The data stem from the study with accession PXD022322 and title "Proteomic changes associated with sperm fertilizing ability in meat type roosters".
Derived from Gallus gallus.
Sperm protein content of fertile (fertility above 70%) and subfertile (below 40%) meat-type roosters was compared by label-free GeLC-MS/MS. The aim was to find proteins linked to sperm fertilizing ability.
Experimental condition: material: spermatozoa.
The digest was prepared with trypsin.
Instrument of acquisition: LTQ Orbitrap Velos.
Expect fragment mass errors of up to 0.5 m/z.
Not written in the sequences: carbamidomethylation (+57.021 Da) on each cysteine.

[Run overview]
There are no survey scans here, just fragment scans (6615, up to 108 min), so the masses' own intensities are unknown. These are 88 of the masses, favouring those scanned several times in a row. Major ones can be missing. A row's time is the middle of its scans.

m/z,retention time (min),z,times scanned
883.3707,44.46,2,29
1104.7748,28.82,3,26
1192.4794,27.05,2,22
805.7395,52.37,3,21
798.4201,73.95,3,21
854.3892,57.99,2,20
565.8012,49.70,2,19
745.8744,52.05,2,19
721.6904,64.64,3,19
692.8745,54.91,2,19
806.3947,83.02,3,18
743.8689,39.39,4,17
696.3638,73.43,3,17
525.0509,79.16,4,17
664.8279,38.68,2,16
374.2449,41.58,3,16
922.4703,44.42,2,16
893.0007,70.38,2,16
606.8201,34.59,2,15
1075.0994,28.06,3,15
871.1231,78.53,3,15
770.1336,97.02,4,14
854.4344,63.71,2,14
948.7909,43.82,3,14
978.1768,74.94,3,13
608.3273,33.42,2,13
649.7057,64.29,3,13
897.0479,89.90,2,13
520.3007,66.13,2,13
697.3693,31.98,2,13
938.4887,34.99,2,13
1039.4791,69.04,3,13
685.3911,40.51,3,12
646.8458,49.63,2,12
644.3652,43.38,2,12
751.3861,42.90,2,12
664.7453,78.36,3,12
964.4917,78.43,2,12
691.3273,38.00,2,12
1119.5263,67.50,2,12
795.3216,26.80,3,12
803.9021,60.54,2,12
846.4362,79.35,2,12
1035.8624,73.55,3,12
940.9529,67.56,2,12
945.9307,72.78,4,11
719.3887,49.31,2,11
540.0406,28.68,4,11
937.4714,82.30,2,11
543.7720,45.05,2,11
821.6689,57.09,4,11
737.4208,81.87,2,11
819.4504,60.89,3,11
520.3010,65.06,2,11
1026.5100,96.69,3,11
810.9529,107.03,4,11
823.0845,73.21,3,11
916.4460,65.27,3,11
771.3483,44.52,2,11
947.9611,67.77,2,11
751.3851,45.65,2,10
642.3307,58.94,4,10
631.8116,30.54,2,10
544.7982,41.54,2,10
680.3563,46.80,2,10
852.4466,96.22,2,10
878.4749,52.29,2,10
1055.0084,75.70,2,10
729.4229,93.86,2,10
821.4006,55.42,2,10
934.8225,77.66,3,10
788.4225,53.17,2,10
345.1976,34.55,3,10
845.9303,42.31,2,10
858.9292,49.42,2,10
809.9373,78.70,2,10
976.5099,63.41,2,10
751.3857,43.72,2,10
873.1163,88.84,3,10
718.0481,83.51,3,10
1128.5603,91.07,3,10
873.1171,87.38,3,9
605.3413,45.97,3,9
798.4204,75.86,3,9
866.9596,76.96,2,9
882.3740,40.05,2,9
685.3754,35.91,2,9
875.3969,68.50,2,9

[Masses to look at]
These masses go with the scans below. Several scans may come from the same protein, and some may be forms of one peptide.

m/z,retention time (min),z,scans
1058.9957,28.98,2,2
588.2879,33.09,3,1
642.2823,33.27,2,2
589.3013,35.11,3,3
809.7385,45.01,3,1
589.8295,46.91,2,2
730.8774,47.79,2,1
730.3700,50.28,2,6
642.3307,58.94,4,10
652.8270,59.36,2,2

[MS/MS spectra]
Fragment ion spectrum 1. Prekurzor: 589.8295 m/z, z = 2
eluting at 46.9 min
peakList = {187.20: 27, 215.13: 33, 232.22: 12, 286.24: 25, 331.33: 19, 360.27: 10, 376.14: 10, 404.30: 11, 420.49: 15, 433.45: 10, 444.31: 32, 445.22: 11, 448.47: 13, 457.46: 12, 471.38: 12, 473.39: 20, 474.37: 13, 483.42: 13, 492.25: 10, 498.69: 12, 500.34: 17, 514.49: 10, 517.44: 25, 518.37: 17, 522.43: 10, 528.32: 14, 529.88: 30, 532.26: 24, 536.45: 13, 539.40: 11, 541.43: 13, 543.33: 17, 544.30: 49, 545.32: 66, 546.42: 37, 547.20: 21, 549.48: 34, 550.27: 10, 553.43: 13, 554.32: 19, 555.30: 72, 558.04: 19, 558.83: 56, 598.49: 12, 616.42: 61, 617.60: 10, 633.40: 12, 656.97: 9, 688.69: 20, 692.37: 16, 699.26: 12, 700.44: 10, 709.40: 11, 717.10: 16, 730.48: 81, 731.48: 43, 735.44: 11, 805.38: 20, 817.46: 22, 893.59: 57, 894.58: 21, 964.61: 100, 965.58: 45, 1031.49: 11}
Matches: {"TLAYNATLVGR": "99%"}
Source protein: Calponin-homology (CH) domain-containing protein (C1HXORF59, A0A8V0X8Z6)
Interpreted peaks: 187.20 = a2, 215.13 = b2, 232.22 = y2, 286.24 = b3, 331.33 = y3, 444.31 = y4, 445.22 = y4 M+1, 528.32 = y5-NH3, 539.40 = y10 2+, 545.32 = y5, 616.42 = y6, 617.60 = y6 M+1, 730.48 = y7, 731.48 = y7 M+1, 735.44 = b7, 893.59 = y8, 894.58 = y8 M+1, 964.61 = y9, 965.58 = y9 M+1

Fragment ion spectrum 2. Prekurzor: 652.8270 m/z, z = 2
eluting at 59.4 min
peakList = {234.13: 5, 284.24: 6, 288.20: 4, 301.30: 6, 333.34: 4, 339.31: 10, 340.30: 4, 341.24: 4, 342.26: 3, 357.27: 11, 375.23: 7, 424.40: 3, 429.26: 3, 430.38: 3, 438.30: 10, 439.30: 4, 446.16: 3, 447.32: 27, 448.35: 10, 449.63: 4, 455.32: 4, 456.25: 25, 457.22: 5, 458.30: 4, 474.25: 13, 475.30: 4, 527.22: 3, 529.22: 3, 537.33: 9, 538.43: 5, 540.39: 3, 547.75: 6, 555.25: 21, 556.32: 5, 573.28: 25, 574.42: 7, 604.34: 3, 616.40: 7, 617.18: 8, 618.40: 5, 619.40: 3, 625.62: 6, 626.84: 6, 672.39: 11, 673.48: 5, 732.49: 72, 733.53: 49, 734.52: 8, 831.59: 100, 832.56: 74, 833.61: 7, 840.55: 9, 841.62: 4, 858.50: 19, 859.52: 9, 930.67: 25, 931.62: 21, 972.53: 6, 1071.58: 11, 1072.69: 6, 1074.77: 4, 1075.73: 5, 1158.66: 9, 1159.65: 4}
Matches: {"DDGSVVVWNVSK": "99%"}
Source protein: Cilia- and flagella-associated protein 52 (TBC1D24L, A0A8V1AQ96)
Interpreted peaks: 234.13 = y2, 288.20 = b3, 333.34 = y3, 357.27 = b4-H2O, 375.23 = b4, 429.26 = y4-H2O, 447.32 = y4, 448.35 = y4 M+1, 456.25 = b5-H2O, 457.22 = b5-H2O M+1, 474.25 = b5, 475.30 = b5 M+1, 555.25 = b6-H2O, 556.32 = b6-H2O M+1, 573.28 = b6, 574.42 = b6 M+1, 616.40 = y5-NH3, 672.39 = b7, 673.48 = b7 M+1, 732.49 = y6, 831.59 = y7, 840.55 = b8-H2O, 841.62 = b8-H2O M+1, 858.50 = b8, 859.52 = b8 M+1, 930.67 = y8, 972.53 = b9, 1071.58 = b10, 1072.69 = b10 M+1, 1074.77 = y10, 1158.66 = b11, 1159.65 = b11 M+1

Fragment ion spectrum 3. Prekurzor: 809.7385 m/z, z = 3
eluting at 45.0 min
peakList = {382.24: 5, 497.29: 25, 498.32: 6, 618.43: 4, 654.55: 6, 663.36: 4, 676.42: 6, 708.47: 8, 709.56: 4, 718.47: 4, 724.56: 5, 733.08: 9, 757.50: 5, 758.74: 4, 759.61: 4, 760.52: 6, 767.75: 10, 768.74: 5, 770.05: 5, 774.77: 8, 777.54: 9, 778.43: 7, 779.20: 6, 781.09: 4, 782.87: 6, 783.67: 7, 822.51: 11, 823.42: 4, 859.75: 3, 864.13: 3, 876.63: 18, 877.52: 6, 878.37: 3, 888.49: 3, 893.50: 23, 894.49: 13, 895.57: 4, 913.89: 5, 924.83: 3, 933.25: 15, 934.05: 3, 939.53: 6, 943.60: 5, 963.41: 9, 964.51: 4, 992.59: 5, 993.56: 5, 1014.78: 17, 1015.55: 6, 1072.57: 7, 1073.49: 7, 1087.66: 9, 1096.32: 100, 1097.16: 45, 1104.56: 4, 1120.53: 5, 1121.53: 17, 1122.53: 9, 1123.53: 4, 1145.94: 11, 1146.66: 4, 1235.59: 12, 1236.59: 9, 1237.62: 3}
Matches: {"HVYYITGETKDQVANSAFVER": "99%"}
Source protein: Heat shock protein HSP 90-alpha (HSP90AA1, P11501)
Interpreted peaks: 382.24 = b3-H2O, 618.43 = y11 2+, 654.55 = b11 2+, 676.42 = b5, 708.47 = y6, 709.56 = y6 M+1, 718.47 = b12 2+, 733.08 = y13 2+, 767.75 = b13 2+, 777.54 = b6, 822.51 = y7, 823.42 = y7 M+1, 876.63 = y16 2+, 893.50 = y8, 894.49 = y8 M+1, 933.25 = y17 2+, 939.53 = b17 2+, 963.41 = b8, 964.51 = b8 M+1, 992.59 = y9, 1014.78 = y18 2+, 1096.32 = y19 2+, 1120.53 = y10, 1145.94 = y20 2+, 1235.59 = y11, 1236.59 = y11 M+1

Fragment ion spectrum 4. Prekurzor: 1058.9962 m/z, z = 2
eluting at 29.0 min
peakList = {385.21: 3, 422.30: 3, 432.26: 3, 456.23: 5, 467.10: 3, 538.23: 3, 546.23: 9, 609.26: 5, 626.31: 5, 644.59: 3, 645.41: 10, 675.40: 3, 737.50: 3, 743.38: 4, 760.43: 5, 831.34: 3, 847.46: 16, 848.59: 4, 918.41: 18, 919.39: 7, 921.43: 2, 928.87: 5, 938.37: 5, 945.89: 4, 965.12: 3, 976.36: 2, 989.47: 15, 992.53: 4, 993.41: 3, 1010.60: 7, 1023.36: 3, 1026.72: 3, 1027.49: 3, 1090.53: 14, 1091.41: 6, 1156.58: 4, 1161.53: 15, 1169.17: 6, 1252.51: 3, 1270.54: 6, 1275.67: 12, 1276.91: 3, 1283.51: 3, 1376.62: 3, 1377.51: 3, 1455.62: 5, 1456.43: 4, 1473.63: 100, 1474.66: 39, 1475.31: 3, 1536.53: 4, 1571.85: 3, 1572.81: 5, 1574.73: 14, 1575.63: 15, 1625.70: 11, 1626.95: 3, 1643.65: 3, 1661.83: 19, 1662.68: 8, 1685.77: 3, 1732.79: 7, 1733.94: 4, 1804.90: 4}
Matches: {"NQAAASTPTNATAASDVNAGER": "99%"}
Source protein: Glycogen synthase kinase-3 beta (GSK3A, A0A8V1A637)
Interpreted peaks: 385.21 = b4, 432.26 = y4, 456.23 = b5, 546.23 = y5, 626.31 = b7-H2O, 645.41 = y6, 737.50 = y15 2+, 743.38 = y7-NH3, 760.43 = y7, 831.34 = y17 2+, 847.46 = y8, 848.59 = y8 M+1, 918.41 = y9, 919.39 = y9 M+1, 938.37 = b10-H2O, 989.47 = y10, 1010.60 = b11-NH3, 1027.49 = b11, 1090.53 = y11, 1091.41 = y11 M+1, 1161.53 = y12, 1252.51 = b14-H2O, 1270.54 = b14, 1275.67 = y13, 1376.62 = y14, 1377.51 = y14 M+1, 1473.63 = y15, 1474.66 = y15 M+1, 1571.85 = b17, 1574.73 = y16, 1575.63 = y16 M+1, 1661.83 = y17, 1662.68 = y17 M+1, 1685.77 = b18, 1732.79 = y18, 1733.94 = y18 M+1

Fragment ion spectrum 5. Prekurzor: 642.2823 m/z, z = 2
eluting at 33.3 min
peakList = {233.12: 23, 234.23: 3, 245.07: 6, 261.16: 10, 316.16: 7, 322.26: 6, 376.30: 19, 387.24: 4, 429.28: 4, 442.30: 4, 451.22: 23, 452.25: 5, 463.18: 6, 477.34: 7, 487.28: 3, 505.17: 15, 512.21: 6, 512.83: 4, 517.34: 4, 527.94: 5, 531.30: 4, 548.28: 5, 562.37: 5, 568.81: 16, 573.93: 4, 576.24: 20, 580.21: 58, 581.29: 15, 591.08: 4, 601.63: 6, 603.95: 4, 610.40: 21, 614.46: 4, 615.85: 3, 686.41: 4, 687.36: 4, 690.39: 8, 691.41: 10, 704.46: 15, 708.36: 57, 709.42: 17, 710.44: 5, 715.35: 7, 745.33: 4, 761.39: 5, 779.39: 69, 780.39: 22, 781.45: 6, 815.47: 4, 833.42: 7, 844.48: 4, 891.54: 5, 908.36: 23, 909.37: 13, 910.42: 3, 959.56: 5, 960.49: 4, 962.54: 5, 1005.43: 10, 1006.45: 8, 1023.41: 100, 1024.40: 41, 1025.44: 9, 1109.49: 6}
Matches: {"FLDEAQEEM[Oxidation]R": "99%"}
Source protein: Myotubularin-related protein 9 (MTMR9, A0A8V0YK87)
Interpreted peaks: 233.12 = a2, 261.16 = b2, 322.26 = y2, 376.30 = b3, 451.22 = y3, 452.25 = y3 M+1, 477.34 = a4, 487.28 = b4-H2O, 505.17 = b4, 512.21 = y8 2+, 548.28 = a5, 568.81 = y9 2+, 576.24 = b5, 580.21 = y4, 581.29 = y4 M+1, 686.41 = b6-H2O, 687.36 = b6-NH3, 704.46 = b6, 708.36 = y5, 709.42 = y5 M+1, 761.39 = y6-H2O, 779.39 = y6, 780.39 = y6 M+1, 833.42 = b7, 908.36 = y7, 909.37 = y7 M+1, 962.54 = b8, 1005.43 = y8-H2O, 1023.41 = y8, 1024.40 = y8 M+1, 1109.49 = b9

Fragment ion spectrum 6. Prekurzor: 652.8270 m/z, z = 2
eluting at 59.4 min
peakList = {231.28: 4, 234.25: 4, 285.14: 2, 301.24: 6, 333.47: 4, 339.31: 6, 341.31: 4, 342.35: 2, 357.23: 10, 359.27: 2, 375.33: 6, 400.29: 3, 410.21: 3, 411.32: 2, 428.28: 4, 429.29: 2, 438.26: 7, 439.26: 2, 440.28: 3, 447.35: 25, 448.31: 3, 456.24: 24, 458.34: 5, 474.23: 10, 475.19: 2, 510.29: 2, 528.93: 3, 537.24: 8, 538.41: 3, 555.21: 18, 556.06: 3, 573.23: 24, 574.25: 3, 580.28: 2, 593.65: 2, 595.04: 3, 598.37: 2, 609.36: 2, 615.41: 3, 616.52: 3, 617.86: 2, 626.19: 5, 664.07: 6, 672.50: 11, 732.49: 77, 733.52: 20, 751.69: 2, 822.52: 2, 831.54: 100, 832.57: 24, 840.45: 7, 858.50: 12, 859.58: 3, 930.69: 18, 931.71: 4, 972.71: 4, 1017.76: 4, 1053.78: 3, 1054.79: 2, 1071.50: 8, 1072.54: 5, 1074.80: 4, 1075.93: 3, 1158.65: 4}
Same precursor as scan 2 and at about the same time. Shared peaks include scan 2's b11, y2, y3, y4, y6, y7, y8 and y10.
Matches: {"DDGSVVVWNVSK": "99%"}
Source protein: Cilia- and flagella-associated protein 52 (TBC1D24L, A0A8V1AQ96)
Interpreted peaks: 231.28 = b2, 234.25 = y2, 333.47 = y3, 357.23 = b4-H2O, 375.33 = b4, 447.35 = y4, 448.31 = y4 M+1, 456.24 = b5-H2O, 474.23 = b5, 475.19 = b5 M+1, 555.21 = b6-H2O, 556.06 = b6-H2O M+1, 573.23 = b6, 574.25 = b6 M+1, 615.41 = y5-H2O, 672.50 = b7, 732.49 = y6, 733.52 = y6 M+1, 831.54 = y7, 832.57 = y7 M+1, 840.45 = b8-H2O, 858.50 = b8, 859.58 = b8 M+1, 930.69 = y8, 931.71 = y8 M+1, 972.71 = b9, 1017.76 = y9, 1071.50 = b10, 1072.54 = b10 M+1, 1074.80 = y10, 1075.93 = y10 M+1, 1158.65 = b11

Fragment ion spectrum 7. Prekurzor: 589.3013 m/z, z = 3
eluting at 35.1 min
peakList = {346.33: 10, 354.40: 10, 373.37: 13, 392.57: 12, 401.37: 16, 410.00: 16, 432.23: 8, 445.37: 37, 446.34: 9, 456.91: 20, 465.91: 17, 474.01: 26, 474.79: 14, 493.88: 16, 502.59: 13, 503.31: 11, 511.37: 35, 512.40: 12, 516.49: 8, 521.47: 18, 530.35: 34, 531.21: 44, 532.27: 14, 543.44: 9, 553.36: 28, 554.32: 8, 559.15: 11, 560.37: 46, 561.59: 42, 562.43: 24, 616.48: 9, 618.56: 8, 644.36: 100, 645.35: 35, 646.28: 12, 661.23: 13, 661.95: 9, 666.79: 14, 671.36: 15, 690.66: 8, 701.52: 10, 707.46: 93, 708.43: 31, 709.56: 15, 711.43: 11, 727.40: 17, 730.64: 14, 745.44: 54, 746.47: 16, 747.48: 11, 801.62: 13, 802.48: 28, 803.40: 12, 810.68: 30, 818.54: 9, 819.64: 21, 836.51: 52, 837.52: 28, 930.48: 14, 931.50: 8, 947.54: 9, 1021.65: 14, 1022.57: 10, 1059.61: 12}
Matches: {"CRDVLTGQEFDVKAK": "99%"}
Source protein: Glycerol-3-phosphate dehydrogenase (GPD2, F1NCA2)
Interpreted peaks: 346.33 = y3, 354.40 = y6 2+, 373.37 = b6 2+, 432.23 = b3, 445.37 = y4, 446.34 = y4 M+1, 456.91 = b8-H2O 2+, 465.91 = b8 2+, 511.37 = y9 2+, 521.47 = b9-H2O 2+, 530.35 = b9 2+, 531.21 = b4, 532.27 = b4 M+1, 560.37 = y5, 618.56 = y11 2+, 644.36 = b5, 645.35 = b5 M+1, 707.46 = y6, 708.43 = y6 M+1, 727.40 = b6-H2O, 745.44 = b6, 746.47 = b6 M+1, 801.62 = b14-H2O 2+, 802.48 = b7, 810.68 = b14 2+, 836.51 = y7, 837.52 = y7 M+1, 930.48 = b8, 931.50 = b8 M+1, 947.54 = y8-NH3, 1021.65 = y9, 1022.57 = y9 M+1, 1059.61 = b9

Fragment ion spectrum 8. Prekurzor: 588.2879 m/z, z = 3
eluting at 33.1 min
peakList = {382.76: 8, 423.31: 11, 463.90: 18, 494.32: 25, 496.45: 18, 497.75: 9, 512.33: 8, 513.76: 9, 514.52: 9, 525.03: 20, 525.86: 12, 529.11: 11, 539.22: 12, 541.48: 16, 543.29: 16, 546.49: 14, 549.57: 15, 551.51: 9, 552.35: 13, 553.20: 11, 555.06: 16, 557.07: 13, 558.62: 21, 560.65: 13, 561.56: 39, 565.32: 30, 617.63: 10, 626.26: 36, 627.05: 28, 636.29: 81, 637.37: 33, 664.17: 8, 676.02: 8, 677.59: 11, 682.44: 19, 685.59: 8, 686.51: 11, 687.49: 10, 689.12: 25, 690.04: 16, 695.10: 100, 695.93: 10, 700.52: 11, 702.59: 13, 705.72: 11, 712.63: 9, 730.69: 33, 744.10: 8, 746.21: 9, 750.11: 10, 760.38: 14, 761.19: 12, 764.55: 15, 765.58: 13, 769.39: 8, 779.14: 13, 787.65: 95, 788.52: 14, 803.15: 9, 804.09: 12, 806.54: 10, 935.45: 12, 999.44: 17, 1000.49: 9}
Matches: {"[Acetyl]-M[Oxidation]NAHGLSTEKAAAFTR": "99%"}
Source protein: Bleomycin hydrolase (BLMH, P87362)
Interpreted peaks: 423.31 = y3, 494.32 = y4, 497.75 = y9 2+, 512.33 = b4, 541.48 = y10 2+, 565.32 = y5, 626.26 = y12 2+, 636.29 = y6, 637.37 = y6 M+1, 682.44 = b6, 695.10 = y13 2+, 730.69 = y14 2+, 764.55 = y7, 769.39 = b7, 787.65 = y15 2+, 999.44 = b9, 1000.49 = b9 M+1

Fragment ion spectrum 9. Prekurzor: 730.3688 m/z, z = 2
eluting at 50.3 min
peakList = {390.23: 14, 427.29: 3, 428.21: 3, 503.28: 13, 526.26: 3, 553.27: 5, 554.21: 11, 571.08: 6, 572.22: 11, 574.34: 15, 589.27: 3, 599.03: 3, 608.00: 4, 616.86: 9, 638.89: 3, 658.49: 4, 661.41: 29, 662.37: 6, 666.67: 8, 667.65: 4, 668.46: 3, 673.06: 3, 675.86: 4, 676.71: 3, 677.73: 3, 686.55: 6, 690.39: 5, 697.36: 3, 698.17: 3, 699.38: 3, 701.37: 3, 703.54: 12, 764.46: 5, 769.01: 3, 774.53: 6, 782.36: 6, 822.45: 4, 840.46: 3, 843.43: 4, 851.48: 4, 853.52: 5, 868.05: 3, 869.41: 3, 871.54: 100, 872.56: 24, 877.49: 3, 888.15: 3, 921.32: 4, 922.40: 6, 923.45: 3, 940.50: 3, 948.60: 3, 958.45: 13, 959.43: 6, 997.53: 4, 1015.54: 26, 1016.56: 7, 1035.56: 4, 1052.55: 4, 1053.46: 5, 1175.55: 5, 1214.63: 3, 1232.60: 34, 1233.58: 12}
Matches: {"QVGCGSPLSALGSAR": "99%"}
Source protein: Soluble scavenger receptor cysteine-rich domain-containing protein SSC5D (PIT54, A0A8V0XEL0)
Interpreted peaks: 390.23 = y4, 503.28 = y5, 572.22 = b6-NH3, 574.34 = y6, 589.27 = b6, 616.86 = y13 2+, 661.41 = y7, 662.37 = y7 M+1, 666.67 = y14 2+, 774.53 = y8, 782.36 = b8-NH3, 853.52 = y9-H2O, 869.41 = b9-NH3, 871.54 = y9, 872.56 = y9 M+1, 958.45 = y10, 959.43 = y10 M+1, 997.53 = y11-H2O, 1015.54 = y11, 1016.56 = y11 M+1, 1052.55 = b11-H2O, 1053.46 = b11-NH3, 1175.55 = y12, 1232.60 = y13, 1233.58 = y13 M+1

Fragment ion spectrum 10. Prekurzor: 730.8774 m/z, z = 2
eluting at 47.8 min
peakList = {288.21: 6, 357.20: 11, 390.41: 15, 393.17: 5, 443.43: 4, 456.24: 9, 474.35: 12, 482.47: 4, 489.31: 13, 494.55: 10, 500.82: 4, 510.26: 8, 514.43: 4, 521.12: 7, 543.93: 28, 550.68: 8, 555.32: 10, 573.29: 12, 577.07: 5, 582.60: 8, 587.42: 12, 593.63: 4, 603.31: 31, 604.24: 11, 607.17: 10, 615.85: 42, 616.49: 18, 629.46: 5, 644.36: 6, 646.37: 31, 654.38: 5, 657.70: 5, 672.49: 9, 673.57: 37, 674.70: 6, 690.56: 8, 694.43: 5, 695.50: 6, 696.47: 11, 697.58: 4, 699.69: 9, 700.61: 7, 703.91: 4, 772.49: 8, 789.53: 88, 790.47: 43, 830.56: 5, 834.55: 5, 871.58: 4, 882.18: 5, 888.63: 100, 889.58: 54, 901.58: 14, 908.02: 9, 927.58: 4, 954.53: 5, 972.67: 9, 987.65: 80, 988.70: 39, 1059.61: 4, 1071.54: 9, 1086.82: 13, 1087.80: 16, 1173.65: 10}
Against scan 2, this peptide measures about 156.10 Da heavier. Shared peaks include that scan's b3, b5, b6, b7, b9 and b10. Moved by the same mass: that scan's y2 to 390.41 (y3 here), y3 to 489.31 (y4 here), y4 to 603.31 (y5 here), y6 to 888.63 (y7 here), y7 to 987.65 (y8 here).
Matches: {"DDGSVVVWNVSKR": "99%"}
Source protein: Cilia- and flagella-associated protein 52 (TBC1D24L, A0A8V1AQ96)
Interpreted peaks: 288.21 = b3, 357.20 = b4-H2O, 390.41 = y3, 456.24 = b5-H2O, 474.35 = b5, 489.31 = y4, 494.55 = y8 2+, 543.93 = y9 2+, 555.32 = b6-H2O, 573.29 = b6, 587.42 = y10 2+, 603.31 = y5, 604.24 = y5 M+1, 607.17 = y11-H2O 2+, 615.85 = y11 2+, 654.38 = b7-H2O, 672.49 = b7, 673.57 = y12 2+, 772.49 = y6-NH3, 789.53 = y6, 790.47 = y6 M+1, 830.56 = a8, 871.58 = y7-NH3, 888.63 = y7, 889.58 = y7 M+1, 954.53 = b9-H2O, 972.67 = b9, 987.65 = y8, 988.70 = y8 M+1, 1071.54 = b10, 1086.82 = y9, 1173.65 = y10

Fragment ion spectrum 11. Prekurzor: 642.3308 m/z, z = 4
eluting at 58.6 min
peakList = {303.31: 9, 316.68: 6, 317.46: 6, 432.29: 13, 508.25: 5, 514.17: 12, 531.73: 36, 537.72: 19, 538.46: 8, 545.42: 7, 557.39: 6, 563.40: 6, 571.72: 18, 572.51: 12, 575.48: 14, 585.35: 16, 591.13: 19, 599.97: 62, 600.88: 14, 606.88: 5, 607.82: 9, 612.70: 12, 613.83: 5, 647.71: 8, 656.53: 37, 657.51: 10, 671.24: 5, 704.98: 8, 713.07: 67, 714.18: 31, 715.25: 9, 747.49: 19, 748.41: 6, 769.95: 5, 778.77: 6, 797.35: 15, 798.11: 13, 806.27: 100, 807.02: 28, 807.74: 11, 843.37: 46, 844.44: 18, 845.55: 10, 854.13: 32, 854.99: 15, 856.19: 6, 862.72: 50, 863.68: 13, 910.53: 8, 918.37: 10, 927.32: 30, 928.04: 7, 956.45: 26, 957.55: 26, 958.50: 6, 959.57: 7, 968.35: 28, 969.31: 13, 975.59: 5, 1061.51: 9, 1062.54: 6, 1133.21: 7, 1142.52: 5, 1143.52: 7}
Matches: {"RQDNAEELWLLHSNIDSIEKR": "99%"}
Source protein: Myotubularin-related protein 9 (MTMR9, A0A8V0YK87)
Interpreted peaks: 303.31 = y2, 316.68 = y5 2+, 432.29 = y3, 514.17 = b4, 531.73 = b13 3+ or y9 2+, 537.72 = y13 3+, 545.42 = y4, 557.39 = a5, 571.72 = b9 2+, 575.48 = y14 3+, 585.35 = b5, 599.97 = y10 2+, 656.53 = y11 2+, 713.07 = y12 2+, 747.49 = y6, 748.41 = y6 M+1, 806.27 = y13 2+, 843.37 = b7, 844.44 = b7 M+1, 854.13 = b14 2+, 862.72 = y14 2+, 910.53 = b15 2+, 927.32 = y15 2+, 956.45 = b8, 957.55 = y8-NH3, 958.50 = y8-NH3 M+1, 968.35 = b16 2+, 1061.51 = y9, 1062.54 = y9 M+1, 1142.52 = b9

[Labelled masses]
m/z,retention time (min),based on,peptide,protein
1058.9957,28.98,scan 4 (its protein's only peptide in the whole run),NQAAASTPTNATAASDVNAGER,GSK3A (rests on one peptide)
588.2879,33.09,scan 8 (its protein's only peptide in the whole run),[Acetyl]-M[Oxidation]NAHGLSTEKAAAFTR,BLMH (rests on one peptide)
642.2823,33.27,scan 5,FLDEAQEEM[Oxidation]R,MTMR9
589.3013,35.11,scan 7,CRDVLTGQEFDVKAK,GPD2
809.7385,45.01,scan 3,HVYYITGETKDQVANSAFVER,HSP90AA1
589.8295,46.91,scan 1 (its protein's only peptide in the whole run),TLAYNATLVGR,C1HXORF59 (rests on one peptide)
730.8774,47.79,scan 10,DDGSVVVWNVSKR,TBC1D24L
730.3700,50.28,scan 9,QVGCGSPLSALGSAR,PIT54
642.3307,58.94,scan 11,RQDNAEELWLLHSNIDSIEKR,MTMR9
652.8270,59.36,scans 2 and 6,DDGSVVVWNVSK,TBC1D24L

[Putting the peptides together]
- Scans 2, 6 and 10: 2 peptides of Cilia- and flagella-associated protein 52 (TBC1D24L, A0A8V1AQ96). These scans cover residues 133-145 of its 619 residues.
- Scans 5 and 11: 2 peptides of Myotubularin-related protein 9 (MTMR9, A0A8V0YK87). These scans cover residues 42-62 and 508-517 of its 563 residues.